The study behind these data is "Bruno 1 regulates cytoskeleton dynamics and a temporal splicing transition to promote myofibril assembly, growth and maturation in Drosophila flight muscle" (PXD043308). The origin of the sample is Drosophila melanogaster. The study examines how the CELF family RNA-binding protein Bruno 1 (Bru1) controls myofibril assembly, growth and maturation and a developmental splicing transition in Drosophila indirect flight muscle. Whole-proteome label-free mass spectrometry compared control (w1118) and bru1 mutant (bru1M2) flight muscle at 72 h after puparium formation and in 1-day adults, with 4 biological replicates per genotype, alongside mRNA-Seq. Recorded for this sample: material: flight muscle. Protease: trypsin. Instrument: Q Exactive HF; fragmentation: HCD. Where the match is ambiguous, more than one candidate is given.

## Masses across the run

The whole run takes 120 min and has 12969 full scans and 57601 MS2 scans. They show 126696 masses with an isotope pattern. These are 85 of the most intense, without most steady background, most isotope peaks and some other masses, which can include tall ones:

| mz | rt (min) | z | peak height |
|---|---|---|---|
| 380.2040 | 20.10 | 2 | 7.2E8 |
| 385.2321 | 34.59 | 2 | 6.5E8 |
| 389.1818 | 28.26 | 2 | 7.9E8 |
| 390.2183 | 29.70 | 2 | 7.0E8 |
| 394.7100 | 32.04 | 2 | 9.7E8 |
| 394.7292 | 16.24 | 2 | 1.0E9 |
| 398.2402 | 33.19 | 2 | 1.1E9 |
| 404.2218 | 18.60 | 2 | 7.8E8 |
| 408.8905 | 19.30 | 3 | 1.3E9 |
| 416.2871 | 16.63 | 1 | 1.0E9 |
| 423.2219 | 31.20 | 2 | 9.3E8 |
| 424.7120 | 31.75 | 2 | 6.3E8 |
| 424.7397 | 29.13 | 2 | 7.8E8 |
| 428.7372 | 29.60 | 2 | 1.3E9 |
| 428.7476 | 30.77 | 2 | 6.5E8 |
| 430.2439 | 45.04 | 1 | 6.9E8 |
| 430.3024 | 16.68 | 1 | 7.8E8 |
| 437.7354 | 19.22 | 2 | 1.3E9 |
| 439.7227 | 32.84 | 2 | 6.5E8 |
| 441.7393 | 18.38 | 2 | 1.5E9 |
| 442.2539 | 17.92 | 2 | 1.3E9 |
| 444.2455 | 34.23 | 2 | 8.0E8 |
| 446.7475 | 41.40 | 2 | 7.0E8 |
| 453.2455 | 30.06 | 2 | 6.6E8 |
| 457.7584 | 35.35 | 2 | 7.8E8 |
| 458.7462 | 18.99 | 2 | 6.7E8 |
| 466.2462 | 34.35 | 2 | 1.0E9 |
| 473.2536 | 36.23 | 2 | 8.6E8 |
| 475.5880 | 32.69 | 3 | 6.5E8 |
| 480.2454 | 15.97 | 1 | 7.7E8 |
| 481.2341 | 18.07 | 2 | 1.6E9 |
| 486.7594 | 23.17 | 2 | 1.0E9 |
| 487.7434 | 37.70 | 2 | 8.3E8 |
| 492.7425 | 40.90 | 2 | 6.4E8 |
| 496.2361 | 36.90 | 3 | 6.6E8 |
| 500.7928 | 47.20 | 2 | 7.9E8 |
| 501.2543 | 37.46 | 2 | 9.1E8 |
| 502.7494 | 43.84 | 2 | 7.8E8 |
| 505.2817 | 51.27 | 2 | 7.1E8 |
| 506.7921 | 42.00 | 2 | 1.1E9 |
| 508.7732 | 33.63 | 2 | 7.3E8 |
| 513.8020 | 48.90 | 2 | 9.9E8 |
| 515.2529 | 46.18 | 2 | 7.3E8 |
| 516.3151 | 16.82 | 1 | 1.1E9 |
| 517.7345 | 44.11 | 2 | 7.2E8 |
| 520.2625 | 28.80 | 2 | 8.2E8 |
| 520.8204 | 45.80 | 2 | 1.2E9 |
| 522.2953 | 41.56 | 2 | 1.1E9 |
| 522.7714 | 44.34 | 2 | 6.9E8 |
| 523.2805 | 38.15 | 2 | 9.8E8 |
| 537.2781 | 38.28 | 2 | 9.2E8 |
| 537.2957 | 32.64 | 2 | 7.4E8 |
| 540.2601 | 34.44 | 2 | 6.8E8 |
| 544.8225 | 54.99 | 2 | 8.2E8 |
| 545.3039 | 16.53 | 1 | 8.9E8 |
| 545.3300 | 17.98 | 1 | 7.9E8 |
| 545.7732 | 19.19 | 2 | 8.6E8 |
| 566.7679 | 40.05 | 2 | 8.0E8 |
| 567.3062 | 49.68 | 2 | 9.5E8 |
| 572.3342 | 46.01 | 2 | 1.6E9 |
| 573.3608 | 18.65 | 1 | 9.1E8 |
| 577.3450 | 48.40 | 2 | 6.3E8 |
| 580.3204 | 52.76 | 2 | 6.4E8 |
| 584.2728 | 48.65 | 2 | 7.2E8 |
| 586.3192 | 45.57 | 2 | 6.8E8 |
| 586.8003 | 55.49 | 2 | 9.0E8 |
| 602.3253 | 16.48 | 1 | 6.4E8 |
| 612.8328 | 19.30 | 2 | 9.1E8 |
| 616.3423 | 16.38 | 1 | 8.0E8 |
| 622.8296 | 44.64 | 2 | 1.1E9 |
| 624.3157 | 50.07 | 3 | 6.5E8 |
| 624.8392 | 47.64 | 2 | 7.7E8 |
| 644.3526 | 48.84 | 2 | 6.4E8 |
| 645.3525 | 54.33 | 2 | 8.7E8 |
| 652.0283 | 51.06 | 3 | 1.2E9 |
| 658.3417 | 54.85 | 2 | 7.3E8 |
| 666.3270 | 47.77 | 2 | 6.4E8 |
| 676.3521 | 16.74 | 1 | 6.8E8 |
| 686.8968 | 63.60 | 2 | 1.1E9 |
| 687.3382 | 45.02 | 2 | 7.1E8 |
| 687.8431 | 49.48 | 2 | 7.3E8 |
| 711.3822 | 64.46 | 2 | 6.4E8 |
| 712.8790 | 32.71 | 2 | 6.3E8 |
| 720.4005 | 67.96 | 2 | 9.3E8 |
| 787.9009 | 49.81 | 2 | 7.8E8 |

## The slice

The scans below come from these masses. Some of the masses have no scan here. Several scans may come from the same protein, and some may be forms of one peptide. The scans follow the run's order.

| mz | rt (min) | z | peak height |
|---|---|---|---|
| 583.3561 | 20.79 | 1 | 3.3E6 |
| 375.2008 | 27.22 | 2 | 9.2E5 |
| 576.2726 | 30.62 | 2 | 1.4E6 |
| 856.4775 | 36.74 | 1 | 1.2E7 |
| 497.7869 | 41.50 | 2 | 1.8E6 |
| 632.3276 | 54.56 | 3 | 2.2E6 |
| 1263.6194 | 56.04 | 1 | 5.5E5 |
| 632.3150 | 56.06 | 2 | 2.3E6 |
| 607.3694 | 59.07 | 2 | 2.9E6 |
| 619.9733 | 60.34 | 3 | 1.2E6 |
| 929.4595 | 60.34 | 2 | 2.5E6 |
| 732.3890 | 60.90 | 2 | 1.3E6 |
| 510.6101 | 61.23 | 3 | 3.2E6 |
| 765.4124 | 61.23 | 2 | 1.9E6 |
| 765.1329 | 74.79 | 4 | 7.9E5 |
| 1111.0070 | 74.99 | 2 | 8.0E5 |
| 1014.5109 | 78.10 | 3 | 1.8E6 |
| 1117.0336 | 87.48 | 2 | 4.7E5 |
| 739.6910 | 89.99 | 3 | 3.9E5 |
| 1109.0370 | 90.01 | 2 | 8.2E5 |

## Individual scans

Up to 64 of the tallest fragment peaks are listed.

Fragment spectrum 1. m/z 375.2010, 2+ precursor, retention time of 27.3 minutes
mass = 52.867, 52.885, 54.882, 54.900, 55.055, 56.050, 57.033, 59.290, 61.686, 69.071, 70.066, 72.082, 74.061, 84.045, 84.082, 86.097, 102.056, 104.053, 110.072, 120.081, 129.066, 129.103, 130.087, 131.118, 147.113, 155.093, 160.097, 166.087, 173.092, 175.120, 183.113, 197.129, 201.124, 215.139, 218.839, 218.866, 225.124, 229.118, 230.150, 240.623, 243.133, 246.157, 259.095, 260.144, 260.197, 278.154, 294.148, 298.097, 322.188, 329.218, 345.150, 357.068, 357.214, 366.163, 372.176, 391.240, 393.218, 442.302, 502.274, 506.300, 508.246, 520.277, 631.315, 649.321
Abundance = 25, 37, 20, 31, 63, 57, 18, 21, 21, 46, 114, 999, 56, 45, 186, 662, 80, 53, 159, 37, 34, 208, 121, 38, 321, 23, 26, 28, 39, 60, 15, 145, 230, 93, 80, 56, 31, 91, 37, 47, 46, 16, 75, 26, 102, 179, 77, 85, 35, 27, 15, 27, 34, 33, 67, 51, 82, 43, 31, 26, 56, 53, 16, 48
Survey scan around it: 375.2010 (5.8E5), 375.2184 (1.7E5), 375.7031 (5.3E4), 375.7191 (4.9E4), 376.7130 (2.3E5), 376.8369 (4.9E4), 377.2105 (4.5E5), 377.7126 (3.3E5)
Explained peaks: 72.082 [immonium V]; 84.082 [immonium K-NH3]; 86.097 [immonium L/I]; 104.053 [immonium M]; 129.066 [b2]; 129.103 [y1-H2O]; 130.087 [y1-NH3]; 147.113 [y1]; 201.124 [LD-CO internal]; 229.118 [LD internal]; 230.150 [y2-CH4SO]; 294.148 [y2]; 329.218 [y3-CH4SO]; 393.218 [y3]; 508.246 [y4]
Best match: GALDVM(ox)K
Confidence: 60%

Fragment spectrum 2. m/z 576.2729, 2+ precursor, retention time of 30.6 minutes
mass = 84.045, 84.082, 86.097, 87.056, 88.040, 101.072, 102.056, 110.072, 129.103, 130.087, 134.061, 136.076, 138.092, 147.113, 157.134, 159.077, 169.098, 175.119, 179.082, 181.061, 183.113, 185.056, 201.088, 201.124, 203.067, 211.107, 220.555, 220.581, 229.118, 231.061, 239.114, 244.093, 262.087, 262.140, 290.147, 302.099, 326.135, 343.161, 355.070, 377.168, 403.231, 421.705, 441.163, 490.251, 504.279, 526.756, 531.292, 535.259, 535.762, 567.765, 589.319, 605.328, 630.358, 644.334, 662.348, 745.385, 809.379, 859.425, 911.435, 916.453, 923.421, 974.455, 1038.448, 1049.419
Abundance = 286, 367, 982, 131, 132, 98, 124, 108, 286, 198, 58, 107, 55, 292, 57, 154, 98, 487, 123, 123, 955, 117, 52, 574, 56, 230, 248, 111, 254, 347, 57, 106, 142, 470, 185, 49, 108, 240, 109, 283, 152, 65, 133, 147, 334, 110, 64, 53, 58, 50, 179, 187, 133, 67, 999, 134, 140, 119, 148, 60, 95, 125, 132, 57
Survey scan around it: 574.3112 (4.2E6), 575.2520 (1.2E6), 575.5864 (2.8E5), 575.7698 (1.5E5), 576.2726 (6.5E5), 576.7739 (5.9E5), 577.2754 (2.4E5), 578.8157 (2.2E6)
Explained peaks: 86.097 [immonium L/I]; 87.056 [immonium N]; 88.040 [immonium D]; 159.077 [GT internal]; 175.119 [y1]; 201.124 [a2]; 211.107 [b2-H2O]; 229.118 [b2]; 262.087 [NM(ox) internal]; 290.147 [y2]; 326.135 [b3-NH3]; 343.161 [b3]; 403.231 [y3]; 504.279 [y4]; 567.765 [p-NH3++]; 605.328 [y5]; 644.334 [y6-H2O]; 662.348 [y6]; 745.385 [y7-CH4SO]; 809.379 [y7]; 859.425 [y8-CH4SO]; 923.421 [y8]; 974.455 [y9-CH4SO]; 1038.448 [y9]
Best match: LDNM(ox)GTTIDR
Confidence: 99%

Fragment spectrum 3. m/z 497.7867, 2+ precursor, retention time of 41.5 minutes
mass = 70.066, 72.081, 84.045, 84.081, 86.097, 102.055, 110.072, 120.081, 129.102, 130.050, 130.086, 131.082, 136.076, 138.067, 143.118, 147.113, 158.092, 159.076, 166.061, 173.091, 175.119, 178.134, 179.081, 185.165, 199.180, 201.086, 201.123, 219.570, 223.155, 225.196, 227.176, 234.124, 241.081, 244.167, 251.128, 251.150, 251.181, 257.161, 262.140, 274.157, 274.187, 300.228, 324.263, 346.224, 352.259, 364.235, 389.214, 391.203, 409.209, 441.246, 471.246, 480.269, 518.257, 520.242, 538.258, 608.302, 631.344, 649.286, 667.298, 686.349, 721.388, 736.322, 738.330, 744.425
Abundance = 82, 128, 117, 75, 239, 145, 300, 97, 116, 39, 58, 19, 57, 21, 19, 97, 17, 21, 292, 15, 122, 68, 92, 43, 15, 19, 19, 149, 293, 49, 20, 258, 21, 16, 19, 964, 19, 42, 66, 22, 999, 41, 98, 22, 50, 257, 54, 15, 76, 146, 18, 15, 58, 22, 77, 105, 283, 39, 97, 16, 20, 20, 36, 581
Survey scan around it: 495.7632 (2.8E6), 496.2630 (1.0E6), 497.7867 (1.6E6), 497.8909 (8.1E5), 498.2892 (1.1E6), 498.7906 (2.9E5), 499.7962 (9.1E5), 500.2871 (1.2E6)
Explained peaks: 72.081 [immonium V]; 84.045 [immonium E-H2O]; 86.097 [immonium L/I]; 102.055 [immonium E]; 110.072 [immonium H]; 158.092 [y1-NH3]; 175.119 [y1]; 199.180 [LI-CO internal]; 223.155 [a2]; 227.176 [LI internal]; 251.150 [b2]; 257.161 [y2-NH3]; 274.187 [y2]; 346.224 [b3-H2O]; 364.235 [b3]; 389.214 [y3]; 441.246 [y7++]; 471.246 [LIED internal]; 518.257 [y4]; 631.344 [y5]; 721.388 [b6]; 744.425 [y6]
Best match: LHLIEDVR
Confidence: 99%

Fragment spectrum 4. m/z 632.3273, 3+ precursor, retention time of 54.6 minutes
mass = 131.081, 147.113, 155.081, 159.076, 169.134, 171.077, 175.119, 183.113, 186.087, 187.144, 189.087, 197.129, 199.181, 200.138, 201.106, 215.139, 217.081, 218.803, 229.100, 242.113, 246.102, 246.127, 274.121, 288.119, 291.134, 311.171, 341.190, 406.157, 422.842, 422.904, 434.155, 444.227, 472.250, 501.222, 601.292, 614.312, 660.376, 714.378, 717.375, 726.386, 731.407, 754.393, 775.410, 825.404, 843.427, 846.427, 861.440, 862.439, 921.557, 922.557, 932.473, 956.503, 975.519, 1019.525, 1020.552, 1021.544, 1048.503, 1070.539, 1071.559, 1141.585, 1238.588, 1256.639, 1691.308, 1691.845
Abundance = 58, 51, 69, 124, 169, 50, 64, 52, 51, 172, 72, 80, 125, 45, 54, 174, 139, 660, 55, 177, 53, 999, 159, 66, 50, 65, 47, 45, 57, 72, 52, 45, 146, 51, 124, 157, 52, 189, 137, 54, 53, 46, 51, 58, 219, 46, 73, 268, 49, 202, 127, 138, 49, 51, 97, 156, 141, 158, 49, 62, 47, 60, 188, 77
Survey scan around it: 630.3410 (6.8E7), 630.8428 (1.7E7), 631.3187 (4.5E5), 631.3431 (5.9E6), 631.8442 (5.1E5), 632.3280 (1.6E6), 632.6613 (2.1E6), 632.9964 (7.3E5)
Explained peaks: 147.113 [y1]; 246.127 [a2]; 274.121 [b2]; 311.171 [PVN internal]; 444.227 [b4]; 472.250 [y4]; 601.292 [y5]; 714.378 [y6]; 717.375 [y13-H2O++]; 754.393 [b7]; 825.404 [y7-H2O]; 843.427 [y7]; 956.503 [y8]; 1070.539 [y9]; 1141.585 [y10]; 1238.588 [y11-NH3]
Best match: C(cam)ILGPVNANLELETSHK
Confidence: 99%

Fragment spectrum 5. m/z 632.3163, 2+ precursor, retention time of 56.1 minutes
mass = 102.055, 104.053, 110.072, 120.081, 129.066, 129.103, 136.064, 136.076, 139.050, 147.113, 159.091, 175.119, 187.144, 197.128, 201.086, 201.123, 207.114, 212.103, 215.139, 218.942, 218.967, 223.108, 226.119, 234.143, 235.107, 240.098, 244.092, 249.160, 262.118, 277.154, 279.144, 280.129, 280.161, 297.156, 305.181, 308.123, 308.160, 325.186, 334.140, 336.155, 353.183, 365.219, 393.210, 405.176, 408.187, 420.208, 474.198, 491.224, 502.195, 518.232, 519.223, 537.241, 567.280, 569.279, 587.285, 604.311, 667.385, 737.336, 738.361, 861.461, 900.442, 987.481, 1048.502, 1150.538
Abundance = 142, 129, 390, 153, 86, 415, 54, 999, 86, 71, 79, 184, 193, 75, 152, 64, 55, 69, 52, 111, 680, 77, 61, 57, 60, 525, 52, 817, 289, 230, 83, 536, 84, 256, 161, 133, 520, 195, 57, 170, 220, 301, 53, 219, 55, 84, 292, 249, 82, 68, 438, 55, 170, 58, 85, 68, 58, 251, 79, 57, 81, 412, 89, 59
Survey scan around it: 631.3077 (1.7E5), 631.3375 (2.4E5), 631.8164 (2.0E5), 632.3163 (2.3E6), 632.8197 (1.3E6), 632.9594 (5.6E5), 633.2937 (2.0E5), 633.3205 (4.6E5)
Explained peaks: 120.081 [immonium F]; 129.103 [y1-H2O]; 136.076 [immonium Y]; 147.113 [y1]; 234.143 [y2]; 249.160 [a2]; 277.154 [b2]; 305.181 [y3]; 308.123 [SYG internal]; 334.140 [FDA internal]; 420.208 [y4]; 567.280 [y5]; 900.442 [y8]; 987.481 [y9]; 1150.538 [y10]
Best match: IYSYGLFDASK
Confidence: 99%

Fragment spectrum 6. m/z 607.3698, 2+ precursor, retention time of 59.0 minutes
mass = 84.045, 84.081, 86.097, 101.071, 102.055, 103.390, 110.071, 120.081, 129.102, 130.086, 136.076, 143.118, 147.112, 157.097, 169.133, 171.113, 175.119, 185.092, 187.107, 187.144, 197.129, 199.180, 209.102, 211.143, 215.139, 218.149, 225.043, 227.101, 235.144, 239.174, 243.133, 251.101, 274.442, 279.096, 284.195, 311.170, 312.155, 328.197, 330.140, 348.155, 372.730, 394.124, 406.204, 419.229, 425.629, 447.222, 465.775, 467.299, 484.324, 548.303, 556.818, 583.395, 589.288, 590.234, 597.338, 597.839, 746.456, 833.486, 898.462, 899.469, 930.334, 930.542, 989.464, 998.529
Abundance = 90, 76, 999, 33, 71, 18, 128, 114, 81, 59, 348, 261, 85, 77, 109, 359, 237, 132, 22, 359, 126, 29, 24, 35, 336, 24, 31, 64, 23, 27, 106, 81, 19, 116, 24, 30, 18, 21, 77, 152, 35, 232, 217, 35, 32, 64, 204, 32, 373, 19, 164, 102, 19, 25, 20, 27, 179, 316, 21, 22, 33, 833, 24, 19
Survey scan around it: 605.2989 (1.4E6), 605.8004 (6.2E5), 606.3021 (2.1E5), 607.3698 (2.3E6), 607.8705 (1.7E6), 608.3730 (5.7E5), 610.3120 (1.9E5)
Explained peaks: 86.097 [immonium L/I]; 136.076 [immonium Y]; 143.118 [a2]; 157.097 [PS-CO internal]; 169.133 [VP-CO internal]; 171.113 [b2]; 175.119 [y1]; 185.092 [PS internal]; 197.129 [VP internal]; 211.143 [IP internal]; 251.101 [SY internal]; 284.195 [b3]; 348.155 [PSY internal]; 447.222 [PSYV internal]; 465.775 [y8++]; 467.299 [y4-NH3]; 484.324 [y4]; 583.395 [y5]; 746.456 [y6]; 833.486 [y7]; 930.542 [y8]
Best match: AVIPSYVPLVR
Confidence: 99%

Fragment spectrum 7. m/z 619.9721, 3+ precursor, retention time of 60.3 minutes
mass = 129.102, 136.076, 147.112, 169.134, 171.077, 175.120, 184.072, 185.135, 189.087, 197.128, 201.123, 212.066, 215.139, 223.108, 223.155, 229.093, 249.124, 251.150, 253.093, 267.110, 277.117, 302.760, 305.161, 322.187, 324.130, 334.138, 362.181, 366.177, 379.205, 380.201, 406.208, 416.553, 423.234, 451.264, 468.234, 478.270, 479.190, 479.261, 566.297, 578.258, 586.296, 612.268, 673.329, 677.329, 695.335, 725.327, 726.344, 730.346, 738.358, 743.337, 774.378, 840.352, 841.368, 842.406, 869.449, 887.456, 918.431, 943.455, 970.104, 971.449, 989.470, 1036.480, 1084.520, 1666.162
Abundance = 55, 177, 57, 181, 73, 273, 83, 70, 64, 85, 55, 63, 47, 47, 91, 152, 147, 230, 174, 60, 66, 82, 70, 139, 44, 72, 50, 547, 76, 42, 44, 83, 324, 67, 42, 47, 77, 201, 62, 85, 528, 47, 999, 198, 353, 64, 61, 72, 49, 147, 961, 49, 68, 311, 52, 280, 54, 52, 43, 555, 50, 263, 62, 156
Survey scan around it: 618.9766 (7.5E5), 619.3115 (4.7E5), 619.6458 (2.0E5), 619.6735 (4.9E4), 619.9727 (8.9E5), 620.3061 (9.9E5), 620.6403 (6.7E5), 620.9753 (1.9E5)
Explained peaks: 136.076 [immonium Y]; 171.077 [TS-H2O internal]; 175.120 [y1]; 189.087 [TS internal]; 197.128 [LT-H2O internal]; 201.123 [a2]; 215.139 [LT internal]; 223.155 [HI-CO internal]; 249.124 [TF internal]; 251.150 [HI internal]; 267.110 [EH internal]; 277.117 [EF internal]; 305.161 [y2-NH3]; 322.187 [y2]; 366.177 [b3]; 406.208 [y3-NH3]; 423.234 [y3]; 451.264 [a4]; 479.261 [b4]; 566.297 [b5]; 586.296 [y4]; 673.329 [y5]; 677.329 [b6-H2O]; 695.335 [b6]; 738.358 [y12-NH3++]; 774.378 [y6]; 842.406 [b7]; 869.449 [y7-H2O]; 887.456 [y7]; 943.455 [a8]; 971.449 [b8]; 1084.520 [b9]
Best match: VEHISEFELTSYTFR
Confidence: 99%

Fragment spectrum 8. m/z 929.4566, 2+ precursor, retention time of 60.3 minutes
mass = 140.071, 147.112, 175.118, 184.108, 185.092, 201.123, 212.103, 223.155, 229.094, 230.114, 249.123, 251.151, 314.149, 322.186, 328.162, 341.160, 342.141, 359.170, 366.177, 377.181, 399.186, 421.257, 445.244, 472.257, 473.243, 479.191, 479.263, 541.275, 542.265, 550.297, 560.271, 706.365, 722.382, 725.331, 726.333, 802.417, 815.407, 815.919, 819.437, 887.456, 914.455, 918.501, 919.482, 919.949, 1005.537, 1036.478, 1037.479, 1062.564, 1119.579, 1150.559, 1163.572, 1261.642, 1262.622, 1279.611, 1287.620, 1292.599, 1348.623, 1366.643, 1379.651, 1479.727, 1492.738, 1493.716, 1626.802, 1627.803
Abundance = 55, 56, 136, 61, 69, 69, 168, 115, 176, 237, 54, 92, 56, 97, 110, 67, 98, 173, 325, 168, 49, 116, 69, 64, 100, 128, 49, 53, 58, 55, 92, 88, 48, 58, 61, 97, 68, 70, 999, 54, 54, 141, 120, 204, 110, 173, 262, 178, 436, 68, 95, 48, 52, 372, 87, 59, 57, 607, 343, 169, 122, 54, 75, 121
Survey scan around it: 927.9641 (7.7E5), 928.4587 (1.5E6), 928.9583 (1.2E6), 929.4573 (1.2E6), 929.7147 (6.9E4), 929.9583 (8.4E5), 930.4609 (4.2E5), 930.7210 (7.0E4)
Same neutral mass as scan 7, in a different charge state and at about the same time. Recurring here: scan 7's b3, b4, y1, y2 and y7.
Explained peaks: 175.118 [y1]; 201.123 [a2]; 322.186 [y2]; 366.177 [b3]; 479.263 [b4]; 815.407 [y13++]; 887.456 [y7]; 1163.572 [y9]; 1292.599 [y10]; 1379.651 [y11]; 1492.738 [y12]
Best match: VEHISEFELTSYTFR
Confidence: 99%

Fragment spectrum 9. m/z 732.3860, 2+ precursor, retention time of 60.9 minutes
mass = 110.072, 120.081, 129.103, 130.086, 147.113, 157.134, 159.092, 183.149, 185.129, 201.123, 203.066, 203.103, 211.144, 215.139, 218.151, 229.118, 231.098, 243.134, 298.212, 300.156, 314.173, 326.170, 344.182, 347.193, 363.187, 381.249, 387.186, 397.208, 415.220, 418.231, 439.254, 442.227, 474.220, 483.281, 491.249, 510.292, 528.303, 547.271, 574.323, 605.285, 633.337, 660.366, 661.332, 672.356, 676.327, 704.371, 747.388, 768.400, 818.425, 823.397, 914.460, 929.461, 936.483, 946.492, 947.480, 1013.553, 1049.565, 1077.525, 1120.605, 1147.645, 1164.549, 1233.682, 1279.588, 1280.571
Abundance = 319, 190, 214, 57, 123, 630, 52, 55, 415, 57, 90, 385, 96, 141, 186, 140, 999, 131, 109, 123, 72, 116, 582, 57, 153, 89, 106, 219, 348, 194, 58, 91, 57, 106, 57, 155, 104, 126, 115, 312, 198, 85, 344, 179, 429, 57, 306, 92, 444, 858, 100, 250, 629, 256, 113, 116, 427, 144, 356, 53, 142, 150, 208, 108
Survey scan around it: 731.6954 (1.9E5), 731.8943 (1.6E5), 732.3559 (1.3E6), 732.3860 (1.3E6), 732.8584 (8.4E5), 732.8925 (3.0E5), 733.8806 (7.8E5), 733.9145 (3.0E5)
Explained peaks: 120.081 [immonium F]; 129.103 [y1-H2O]; 130.086 [y1-NH3]; 147.113 [y1]; 203.103 [a2]; 215.139 [EL-CO internal]; 231.098 [b2]; 243.134 [EL internal]; 298.212 [LAL internal]; 314.173 [ELA internal]; 326.170 [b3-H2O]; 344.182 [b3]; 363.187 [y3]; 397.208 [b4-H2O]; 415.220 [b4]; 474.220 [y4-NH3]; 491.249 [y4]; 510.292 [b5-H2O]; 528.303 [b5]; 605.285 [y5]; 676.327 [y6]; 823.397 [y7]; 936.483 [y8]; 1049.565 [y9]; 1120.605 [y10]; 1233.682 [y11]
Best match: TELALLFANQSEK
Confidence: 90%
Probably mixed in: ALDSMQASLEAEAK, 2+, precursor 732.36. Ions: 185.129 [b2]; 218.151 [y2]; 300.156 [b3]; 347.193 [y3]; 387.186 [b4]; 418.231 [y4]; 547.271 [y5]; 747.388 [y7]; 818.425 [y8]; 946.492 [y9]; 1077.525 [y10]; 1279.588 [y12]

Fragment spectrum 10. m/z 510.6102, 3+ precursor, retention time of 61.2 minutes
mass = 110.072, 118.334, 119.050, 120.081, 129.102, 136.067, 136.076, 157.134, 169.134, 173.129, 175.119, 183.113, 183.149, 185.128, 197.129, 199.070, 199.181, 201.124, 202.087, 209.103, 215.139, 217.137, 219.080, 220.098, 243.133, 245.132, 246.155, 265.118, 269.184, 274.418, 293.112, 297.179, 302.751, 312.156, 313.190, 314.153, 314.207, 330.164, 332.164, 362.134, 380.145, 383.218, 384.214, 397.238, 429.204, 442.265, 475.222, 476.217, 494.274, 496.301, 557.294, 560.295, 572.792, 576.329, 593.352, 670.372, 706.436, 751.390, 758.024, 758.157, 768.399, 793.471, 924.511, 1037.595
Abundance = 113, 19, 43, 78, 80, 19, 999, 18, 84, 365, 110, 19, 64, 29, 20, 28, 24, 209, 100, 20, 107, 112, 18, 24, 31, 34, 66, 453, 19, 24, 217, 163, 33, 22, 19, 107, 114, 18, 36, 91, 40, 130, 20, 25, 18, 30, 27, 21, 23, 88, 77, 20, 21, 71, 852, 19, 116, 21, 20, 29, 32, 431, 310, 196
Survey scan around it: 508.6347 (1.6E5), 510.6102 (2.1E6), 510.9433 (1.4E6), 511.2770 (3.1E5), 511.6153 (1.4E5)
Explained peaks: 110.072 [immonium H]; 136.076 [immonium Y]; 173.129 [SI-CO internal]; 175.119 [y1]; 183.113 [SI-H2O internal]; 201.124 [SI internal]; 209.103 [HA internal]; 217.137 [LM-CO internal]; 219.080 [MS internal]; 245.132 [LM internal]; 246.155 [y2]; 265.118 [a2]; 293.112 [b2]; 297.179 [y5++]; 312.156 [ESI-H2O internal]; 314.153 [LMS-H2O internal]; 314.207 [SIL internal]; 330.164 [ESI internal]; 332.164 [LMS internal]; 362.134 [b3-H2O]; 380.145 [b3]; 383.218 [y3]; 397.238 [y7++]; 475.222 [b4-H2O]; 496.301 [y4]; 576.329 [y5-NH3]; 593.352 [y5]; 706.436 [y6]; 793.471 [y7]; 924.511 [y8]; 1037.595 [y9]
Best match: YESILMSLPLHAR
Confidence: 99%

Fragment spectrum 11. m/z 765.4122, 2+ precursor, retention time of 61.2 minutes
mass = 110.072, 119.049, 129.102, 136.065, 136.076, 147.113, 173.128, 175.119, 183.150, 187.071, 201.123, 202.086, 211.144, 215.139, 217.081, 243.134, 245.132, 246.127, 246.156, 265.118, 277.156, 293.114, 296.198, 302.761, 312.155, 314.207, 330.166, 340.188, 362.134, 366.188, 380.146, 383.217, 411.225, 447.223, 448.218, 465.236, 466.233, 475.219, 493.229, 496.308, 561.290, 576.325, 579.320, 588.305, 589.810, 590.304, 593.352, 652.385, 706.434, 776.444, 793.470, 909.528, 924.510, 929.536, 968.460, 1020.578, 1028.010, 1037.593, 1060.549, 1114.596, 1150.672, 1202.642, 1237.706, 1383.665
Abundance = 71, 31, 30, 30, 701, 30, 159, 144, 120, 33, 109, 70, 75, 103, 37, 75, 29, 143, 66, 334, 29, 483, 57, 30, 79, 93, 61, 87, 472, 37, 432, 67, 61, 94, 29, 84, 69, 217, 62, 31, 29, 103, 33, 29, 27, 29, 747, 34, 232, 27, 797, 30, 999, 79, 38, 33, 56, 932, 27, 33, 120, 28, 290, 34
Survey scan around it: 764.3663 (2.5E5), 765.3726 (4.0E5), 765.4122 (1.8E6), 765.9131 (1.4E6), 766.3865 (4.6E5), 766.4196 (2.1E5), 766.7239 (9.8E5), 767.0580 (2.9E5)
Same neutral mass as scan 10, at another charge and at about the same time. The peaks in common include scan 10's y1, y2, y3, y5, y6, y7, y8 and y9.
Explained peaks: 110.072 [immonium H]; 136.076 [immonium Y]; 173.128 [SI-CO internal]; 175.119 [y1]; 183.150 [LP-CO internal]; 201.123 [SI internal]; 211.144 [LP internal]; 217.081 [ES internal]; 245.132 [LM internal]; 246.156 [y2]; 265.118 [a2]; 293.114 [b2]; 296.198 [SIL-H2O internal]; 312.155 [ESI-H2O internal]; 314.207 [SIL internal]; 330.166 [ESI internal]; 362.134 [b3-H2O]; 366.188 [y3-NH3]; 380.146 [b3]; 383.217 [y3]; 465.236 [a4]; 475.219 [b4-H2O]; 493.229 [b4]; 576.325 [y5-NH3]; 588.305 [b5-H2O]; 593.352 [y5]; 706.434 [y6]; 776.444 [y7-NH3]; 793.470 [y7]; 924.510 [y8]; 1020.578 [y9-NH3]; 1037.593 [y9]; 1150.672 [y10]; 1237.706 [y11]
Best match: YESILMSLPLHAR
Confidence: 99%

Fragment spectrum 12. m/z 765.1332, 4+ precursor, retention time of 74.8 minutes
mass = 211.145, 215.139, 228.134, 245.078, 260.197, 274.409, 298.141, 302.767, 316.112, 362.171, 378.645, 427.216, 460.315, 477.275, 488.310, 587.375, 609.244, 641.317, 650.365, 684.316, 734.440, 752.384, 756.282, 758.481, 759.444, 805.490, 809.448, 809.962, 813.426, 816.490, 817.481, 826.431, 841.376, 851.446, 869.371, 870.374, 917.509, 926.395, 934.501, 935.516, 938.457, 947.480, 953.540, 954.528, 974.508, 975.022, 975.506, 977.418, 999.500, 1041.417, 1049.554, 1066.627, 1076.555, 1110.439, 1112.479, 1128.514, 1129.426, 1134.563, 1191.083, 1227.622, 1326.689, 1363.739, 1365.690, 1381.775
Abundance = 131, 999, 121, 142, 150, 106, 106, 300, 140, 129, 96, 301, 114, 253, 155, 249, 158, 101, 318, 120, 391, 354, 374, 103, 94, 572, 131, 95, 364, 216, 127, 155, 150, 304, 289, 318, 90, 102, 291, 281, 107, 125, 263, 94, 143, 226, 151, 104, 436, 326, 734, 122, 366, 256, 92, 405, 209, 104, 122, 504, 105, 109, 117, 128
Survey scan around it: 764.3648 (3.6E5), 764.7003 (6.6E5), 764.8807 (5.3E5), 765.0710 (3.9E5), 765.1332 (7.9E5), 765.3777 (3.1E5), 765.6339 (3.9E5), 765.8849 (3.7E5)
Explained peaks: 215.139 [b2]; 260.197 [y2]; 460.315 [y4]; 477.275 [y8++]; 809.448 [y14++]; 816.490 [y7]; 935.516 [y8-H2O]; 953.540 [y8]; 974.508 [y17++]; 1066.627 [y9]; 1076.555 [y19++]; 1191.083 [y21++]; 1363.739 [y12-H2O]; 1381.775 [y12]
Best match: TIINSM(ox)NDGFDSQHVESVLHNLELSLK with an M+1 precursor
Confidence: 85%

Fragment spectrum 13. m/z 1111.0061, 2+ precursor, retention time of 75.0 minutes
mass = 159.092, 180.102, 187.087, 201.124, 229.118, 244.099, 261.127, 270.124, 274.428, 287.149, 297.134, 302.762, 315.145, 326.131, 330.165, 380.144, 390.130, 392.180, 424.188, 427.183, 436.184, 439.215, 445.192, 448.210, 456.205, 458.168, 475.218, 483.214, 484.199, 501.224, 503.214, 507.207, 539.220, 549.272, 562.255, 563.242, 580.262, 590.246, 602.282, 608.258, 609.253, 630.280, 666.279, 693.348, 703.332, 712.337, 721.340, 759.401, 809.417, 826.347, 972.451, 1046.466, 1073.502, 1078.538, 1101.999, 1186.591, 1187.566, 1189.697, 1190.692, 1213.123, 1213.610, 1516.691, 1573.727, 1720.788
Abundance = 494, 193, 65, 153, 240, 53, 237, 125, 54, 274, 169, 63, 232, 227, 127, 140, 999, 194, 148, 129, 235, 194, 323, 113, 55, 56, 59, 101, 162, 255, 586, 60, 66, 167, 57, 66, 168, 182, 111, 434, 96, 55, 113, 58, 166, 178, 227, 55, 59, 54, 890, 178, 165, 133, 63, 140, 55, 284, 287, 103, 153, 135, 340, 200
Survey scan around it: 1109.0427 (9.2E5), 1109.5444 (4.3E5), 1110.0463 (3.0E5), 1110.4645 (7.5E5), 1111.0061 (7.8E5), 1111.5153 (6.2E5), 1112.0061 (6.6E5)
Explained peaks: 159.092 [immonium W]; 287.149 [a2]; 297.134 [b2-H2O]; 315.145 [b2]; 330.165 [TDL internal]; 424.188 [PYY internal]; 436.184 [y3]; 483.214 [b3-H2O]; 484.199 [b3-NH3]; 501.224 [b3]; 549.272 [y4]; 630.280 [b4-H2O]; 712.337 [y5]; 721.340 [y12-H2O++]; 826.347 [PYYLC(cam)E internal]; 972.451 [y7]; 1073.502 [y8]; 1101.999 [p-H2O++]; 1186.591 [y9]; 1516.691 [y13]; 1573.727 [y14]; 1720.788 [y15]
Best match: QWWFGGGTDLTPYYLC(cam)EK
Confidence: 99%

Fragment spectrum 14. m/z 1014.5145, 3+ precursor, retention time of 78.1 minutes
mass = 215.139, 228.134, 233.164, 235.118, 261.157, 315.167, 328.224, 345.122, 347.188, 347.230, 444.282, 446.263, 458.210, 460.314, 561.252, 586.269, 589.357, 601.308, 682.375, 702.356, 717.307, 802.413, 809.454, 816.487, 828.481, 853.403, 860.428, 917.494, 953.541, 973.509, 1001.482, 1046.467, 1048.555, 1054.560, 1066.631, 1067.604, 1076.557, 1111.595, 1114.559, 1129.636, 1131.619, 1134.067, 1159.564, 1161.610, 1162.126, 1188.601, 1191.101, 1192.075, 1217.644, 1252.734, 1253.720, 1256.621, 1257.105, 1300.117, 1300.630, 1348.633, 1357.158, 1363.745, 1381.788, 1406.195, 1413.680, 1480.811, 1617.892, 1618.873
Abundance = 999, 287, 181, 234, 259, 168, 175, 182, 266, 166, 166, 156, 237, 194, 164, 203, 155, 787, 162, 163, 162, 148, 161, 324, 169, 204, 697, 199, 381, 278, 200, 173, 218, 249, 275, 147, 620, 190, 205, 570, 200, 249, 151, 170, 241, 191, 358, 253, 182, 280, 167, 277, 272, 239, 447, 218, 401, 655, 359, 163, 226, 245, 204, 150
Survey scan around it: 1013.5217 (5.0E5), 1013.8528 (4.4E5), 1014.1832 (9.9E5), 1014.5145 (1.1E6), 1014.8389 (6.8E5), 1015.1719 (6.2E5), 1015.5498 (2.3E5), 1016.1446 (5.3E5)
Explained peaks: 215.139 [b2]; 228.134 [IN internal]; 315.167 [INS internal]; 328.224 [b3]; 347.230 [y3]; 460.314 [y4]; 589.357 [y5]; 682.375 [y12-H2O++]; 809.454 [y14++]; 816.487 [y7]; 953.541 [y8]; 1066.631 [y9]; 1076.557 [y19++]; 1134.067 [y20++]; 1191.101 [y21++]; 1252.734 [y11]; 1256.621 [y22++]; 1300.117 [y23++]; 1300.630 [y23++ iso1]; 1348.633 [y24-NH3++]; 1357.158 [y24++]; 1363.745 [y12-H2O]; 1381.788 [y12]; 1413.680 [y25++]; 1480.811 [y13]; 1617.892 [y14]
Best match: TIINSMNDGFDSQHVESVLHNLELSLK with an M+1 precursor
Confidence: 98%

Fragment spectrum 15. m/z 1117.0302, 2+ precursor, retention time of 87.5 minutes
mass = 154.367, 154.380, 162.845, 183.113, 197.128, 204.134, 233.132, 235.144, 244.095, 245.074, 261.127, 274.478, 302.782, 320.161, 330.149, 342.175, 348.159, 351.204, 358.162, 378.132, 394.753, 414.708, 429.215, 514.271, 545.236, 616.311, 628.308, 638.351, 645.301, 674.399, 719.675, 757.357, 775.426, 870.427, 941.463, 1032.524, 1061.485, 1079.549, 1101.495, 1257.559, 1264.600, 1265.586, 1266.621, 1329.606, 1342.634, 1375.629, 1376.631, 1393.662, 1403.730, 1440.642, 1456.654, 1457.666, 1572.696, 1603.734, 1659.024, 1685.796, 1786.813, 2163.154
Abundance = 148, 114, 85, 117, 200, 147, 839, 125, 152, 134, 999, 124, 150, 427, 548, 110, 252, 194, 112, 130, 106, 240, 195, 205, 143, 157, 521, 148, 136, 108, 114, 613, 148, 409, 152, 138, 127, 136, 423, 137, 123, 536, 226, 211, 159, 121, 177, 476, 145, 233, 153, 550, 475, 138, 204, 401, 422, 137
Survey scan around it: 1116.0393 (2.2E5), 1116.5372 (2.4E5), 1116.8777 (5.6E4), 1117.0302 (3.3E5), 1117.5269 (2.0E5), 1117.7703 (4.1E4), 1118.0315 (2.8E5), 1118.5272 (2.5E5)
Explained peaks: 197.128 [b2-CH4SO]; 204.134 [y2]; 233.132 [a2]; 261.127 [b2]; 320.161 [a3]; 330.149 [b3-H2O]; 348.159 [b3]; 351.204 [y3]; 429.215 [b4-H2O]; 514.271 [y4]; 628.308 [y5]; 757.357 [y6]; 870.427 [y7]; 941.463 [y8]; 1101.495 [y9]; 1342.634 [y11]; 1440.642 [y12-NH3]; 1457.666 [y12]; 1572.696 [y13]; 1685.796 [y14]; 1786.813 [y15]
Best match: M(ox)LSVTIDDLQC(cam)AIENYFGK
Confidence: 99%

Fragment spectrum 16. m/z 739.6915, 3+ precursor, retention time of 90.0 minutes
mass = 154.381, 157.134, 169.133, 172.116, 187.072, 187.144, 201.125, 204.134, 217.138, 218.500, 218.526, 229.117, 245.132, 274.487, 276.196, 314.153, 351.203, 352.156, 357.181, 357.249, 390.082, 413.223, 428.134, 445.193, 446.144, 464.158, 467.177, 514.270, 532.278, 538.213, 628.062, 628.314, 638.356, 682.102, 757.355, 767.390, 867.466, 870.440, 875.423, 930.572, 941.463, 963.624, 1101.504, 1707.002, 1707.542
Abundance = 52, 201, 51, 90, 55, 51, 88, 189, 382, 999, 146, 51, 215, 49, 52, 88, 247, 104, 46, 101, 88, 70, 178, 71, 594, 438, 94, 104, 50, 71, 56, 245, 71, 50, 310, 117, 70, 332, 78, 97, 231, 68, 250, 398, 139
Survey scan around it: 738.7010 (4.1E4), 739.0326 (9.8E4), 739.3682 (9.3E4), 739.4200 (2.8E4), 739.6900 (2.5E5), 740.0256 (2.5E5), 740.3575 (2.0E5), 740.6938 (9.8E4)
Relative to scan 15, the neutral mass is about 15.99 Da lighter. The peaks in common include that scan's y2, y3, y4, y5, y6, y7, y8 and y9. Shifted by that mass: that scan's b2 to 245.132.
Explained peaks: 204.134 [y2]; 217.138 [a2]; 245.132 [b2]; 314.153 [b3-H2O]; 351.203 [y3]; 413.223 [b4-H2O]; 445.193 [TIDD internal]; 514.270 [y4]; 532.278 [b5]; 628.314 [y5]; 757.355 [y6]; 870.440 [y7]; 875.423 [b8]; 941.463 [y8]; 1101.504 [y9]
Best match: MLSVTIDDLQC(cam)AIENYFGK
Confidence: 99%

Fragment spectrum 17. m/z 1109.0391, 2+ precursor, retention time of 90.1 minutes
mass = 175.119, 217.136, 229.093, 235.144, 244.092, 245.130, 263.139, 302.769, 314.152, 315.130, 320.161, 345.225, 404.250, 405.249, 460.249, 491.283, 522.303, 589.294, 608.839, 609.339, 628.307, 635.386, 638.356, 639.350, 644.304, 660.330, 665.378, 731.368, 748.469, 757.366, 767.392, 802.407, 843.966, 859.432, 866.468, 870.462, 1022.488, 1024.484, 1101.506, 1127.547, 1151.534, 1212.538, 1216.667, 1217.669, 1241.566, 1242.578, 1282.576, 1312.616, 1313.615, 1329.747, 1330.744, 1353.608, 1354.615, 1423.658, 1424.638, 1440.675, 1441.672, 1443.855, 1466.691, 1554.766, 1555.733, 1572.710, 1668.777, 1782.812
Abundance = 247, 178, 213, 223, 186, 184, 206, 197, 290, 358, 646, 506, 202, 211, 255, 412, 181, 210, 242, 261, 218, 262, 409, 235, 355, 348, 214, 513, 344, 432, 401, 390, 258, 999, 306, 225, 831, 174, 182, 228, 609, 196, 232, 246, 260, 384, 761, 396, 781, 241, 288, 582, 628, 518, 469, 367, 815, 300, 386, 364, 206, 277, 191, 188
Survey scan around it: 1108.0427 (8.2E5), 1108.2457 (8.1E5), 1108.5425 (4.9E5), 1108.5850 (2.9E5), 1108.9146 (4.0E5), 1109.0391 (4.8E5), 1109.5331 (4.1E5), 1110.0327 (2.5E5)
Same neutral mass as scan 16, in a different charge state and at about the same time. Recurring here: scan 16's b2, y5, y6 and y9.
Explained peaks: 217.136 [a2]; 245.130 [b2]; 314.152 [b3-H2O]; 628.307 [y5]; 757.366 [y6]; 1101.506 [y9]; 1212.538 [y10-NH3]; 1440.675 [y12-NH3]; 1572.710 [y13]; 1668.777 [y14-NH3]
Best match: MLSVTIDDLQC(cam)AIENYFGK
Confidence: 90%
Probably mixed in: ILGTHIIGPGAGELINEAVLAMEYGAAAEDVAR, 3+, precursor 1107.91. Ions: 175.119 [y1]; 345.225 [y3]; 460.249 [y4]; 522.303 [b5]; 589.294 [y5]; 635.386 [b6]; 660.330 [y6]; 731.368 [y7]; 748.469 [b7]; 802.407 [y8]; 859.432 [y9]; 1022.488 [y10]; 1151.534 [y11]; 1216.667 [b13]; 1282.576 [y12]; 1329.747 [b14]; 1353.608 [y13]; 1466.691 [y14]

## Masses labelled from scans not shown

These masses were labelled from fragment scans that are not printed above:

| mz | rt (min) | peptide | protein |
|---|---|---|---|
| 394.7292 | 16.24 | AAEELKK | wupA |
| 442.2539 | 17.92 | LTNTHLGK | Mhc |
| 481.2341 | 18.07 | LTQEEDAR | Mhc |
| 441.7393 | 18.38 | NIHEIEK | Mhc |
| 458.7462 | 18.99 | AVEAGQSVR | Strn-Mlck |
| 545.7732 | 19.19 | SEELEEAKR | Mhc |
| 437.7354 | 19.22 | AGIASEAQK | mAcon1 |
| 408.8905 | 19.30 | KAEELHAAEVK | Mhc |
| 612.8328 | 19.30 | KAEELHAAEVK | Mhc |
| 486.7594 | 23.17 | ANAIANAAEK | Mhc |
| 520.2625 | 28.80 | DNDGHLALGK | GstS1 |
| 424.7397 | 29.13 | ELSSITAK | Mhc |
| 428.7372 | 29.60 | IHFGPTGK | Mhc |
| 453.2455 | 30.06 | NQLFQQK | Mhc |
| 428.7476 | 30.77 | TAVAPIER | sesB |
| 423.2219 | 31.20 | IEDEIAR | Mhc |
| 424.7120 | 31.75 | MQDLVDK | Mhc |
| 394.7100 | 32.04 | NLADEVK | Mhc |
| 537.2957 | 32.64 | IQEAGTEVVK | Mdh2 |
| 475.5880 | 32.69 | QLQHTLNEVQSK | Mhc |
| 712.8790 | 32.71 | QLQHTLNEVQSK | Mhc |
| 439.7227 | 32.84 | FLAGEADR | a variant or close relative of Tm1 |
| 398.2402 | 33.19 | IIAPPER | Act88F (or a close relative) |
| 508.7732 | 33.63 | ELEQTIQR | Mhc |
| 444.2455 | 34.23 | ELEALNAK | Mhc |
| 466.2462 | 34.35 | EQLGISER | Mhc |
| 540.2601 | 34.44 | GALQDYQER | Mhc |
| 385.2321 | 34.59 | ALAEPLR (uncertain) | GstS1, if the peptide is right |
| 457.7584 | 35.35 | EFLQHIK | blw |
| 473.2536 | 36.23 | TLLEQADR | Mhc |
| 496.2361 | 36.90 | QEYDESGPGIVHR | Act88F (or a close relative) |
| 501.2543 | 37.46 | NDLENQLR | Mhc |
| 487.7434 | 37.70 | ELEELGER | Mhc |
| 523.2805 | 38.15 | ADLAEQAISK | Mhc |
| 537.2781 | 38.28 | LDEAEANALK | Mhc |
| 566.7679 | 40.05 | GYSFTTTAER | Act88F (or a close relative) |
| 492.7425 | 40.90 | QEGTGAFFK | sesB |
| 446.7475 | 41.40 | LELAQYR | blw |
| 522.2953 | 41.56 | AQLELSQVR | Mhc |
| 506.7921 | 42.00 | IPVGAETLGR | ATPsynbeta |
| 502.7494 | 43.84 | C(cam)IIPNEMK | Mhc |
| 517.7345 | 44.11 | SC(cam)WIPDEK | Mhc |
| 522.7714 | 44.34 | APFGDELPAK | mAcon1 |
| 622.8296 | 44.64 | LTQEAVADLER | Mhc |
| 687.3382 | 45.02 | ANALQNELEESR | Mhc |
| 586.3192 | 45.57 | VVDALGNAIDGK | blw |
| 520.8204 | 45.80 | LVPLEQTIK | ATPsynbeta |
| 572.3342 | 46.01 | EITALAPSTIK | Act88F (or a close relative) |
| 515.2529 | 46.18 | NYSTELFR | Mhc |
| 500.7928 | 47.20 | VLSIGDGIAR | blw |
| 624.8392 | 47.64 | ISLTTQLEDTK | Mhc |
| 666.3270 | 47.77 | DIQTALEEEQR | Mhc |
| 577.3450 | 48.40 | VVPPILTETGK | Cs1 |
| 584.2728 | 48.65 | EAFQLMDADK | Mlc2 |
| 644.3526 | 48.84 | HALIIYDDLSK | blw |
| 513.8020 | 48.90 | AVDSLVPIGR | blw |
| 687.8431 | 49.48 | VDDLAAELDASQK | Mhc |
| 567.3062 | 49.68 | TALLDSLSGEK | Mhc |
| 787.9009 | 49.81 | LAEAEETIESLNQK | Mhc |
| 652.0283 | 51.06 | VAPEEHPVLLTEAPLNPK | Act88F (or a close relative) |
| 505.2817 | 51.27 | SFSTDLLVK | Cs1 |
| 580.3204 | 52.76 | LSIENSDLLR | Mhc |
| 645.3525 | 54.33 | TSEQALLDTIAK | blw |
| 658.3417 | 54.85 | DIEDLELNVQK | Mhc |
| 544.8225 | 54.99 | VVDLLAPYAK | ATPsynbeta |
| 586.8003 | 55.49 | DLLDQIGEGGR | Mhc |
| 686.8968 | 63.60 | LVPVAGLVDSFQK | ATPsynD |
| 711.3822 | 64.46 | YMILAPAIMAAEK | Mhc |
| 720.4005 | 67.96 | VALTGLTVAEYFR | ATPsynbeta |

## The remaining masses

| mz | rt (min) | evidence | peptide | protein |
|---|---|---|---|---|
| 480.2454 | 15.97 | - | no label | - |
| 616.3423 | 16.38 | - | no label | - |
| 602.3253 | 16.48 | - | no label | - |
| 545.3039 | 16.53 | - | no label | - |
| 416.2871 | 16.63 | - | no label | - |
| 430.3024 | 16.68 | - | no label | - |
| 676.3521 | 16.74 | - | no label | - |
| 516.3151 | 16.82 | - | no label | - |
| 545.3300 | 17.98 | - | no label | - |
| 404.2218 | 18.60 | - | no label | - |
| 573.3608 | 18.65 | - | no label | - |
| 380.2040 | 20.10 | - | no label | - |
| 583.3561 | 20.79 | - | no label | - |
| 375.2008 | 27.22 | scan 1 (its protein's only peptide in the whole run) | GALDVM(ox)K (uncertain) | Hmbs, if the peptide is right (rests on one peptide) |
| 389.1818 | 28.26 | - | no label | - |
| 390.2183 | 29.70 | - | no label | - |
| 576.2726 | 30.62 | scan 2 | LDNM(ox)GTTIDR | CG3107 |
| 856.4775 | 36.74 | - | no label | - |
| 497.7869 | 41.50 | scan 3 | LHLIEDVR | CG3107 |
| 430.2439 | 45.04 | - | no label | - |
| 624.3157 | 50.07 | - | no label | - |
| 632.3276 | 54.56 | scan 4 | C(cam)ILGPVNANLELETSHK | CG3107 |
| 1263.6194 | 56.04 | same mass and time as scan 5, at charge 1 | IYSYGLFDASK | CG3107 |
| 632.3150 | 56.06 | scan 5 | IYSYGLFDASK | CG3107 |
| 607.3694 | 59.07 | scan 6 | AVIPSYVPLVR | Coprox |
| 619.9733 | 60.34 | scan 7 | VEHISEFELTSYTFR | CG3107 |
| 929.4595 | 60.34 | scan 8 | VEHISEFELTSYTFR | CG3107 |
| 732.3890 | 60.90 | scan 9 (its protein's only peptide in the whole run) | TELALLFANQSEK | NADH-cytochrome b5 reductase (X2JGK6) (rests on one peptide) |
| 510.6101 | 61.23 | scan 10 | YESILMSLPLHAR | Coprox |
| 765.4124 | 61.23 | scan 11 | YESILMSLPLHAR | Coprox |
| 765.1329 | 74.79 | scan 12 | TIINSM(ox)NDGFDSQHVESVLHNLELSLK with an M+1 precursor | CG3107 |
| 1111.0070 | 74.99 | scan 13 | QWWFGGGTDLTPYYLC(cam)EK | Coprox |
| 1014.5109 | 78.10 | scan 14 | TIINSMNDGFDSQHVESVLHNLELSLK with an M+1 precursor | CG3107 |
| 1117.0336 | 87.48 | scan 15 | M(ox)LSVTIDDLQC(cam)AIENYFGK | CG3107 |
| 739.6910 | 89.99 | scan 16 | MLSVTIDDLQC(cam)AIENYFGK | CG3107 |
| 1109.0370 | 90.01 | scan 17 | MLSVTIDDLQC(cam)AIENYFGK | CG3107 |

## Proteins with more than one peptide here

- Scans 2, 3, 4, 5, 7, 8, 12, 14, 15, 16 and 17: 7 peptides of Presequence protease, mitochondrial (CG3107, Q9V9E3). These scans cover residues 78-92, 289-299, 340-349, 436-462, 674-681, 987-1005 and 1013-1029 of its 1034 residues.
- Scans 6, 10, 11 and 13: 3 peptides of Oxygen-dependent coproporphyrinogen-III oxidase (Coprox, Q9V3D2). These scans cover residues 211-228, 297-307 and 351-363 of its 390 residues.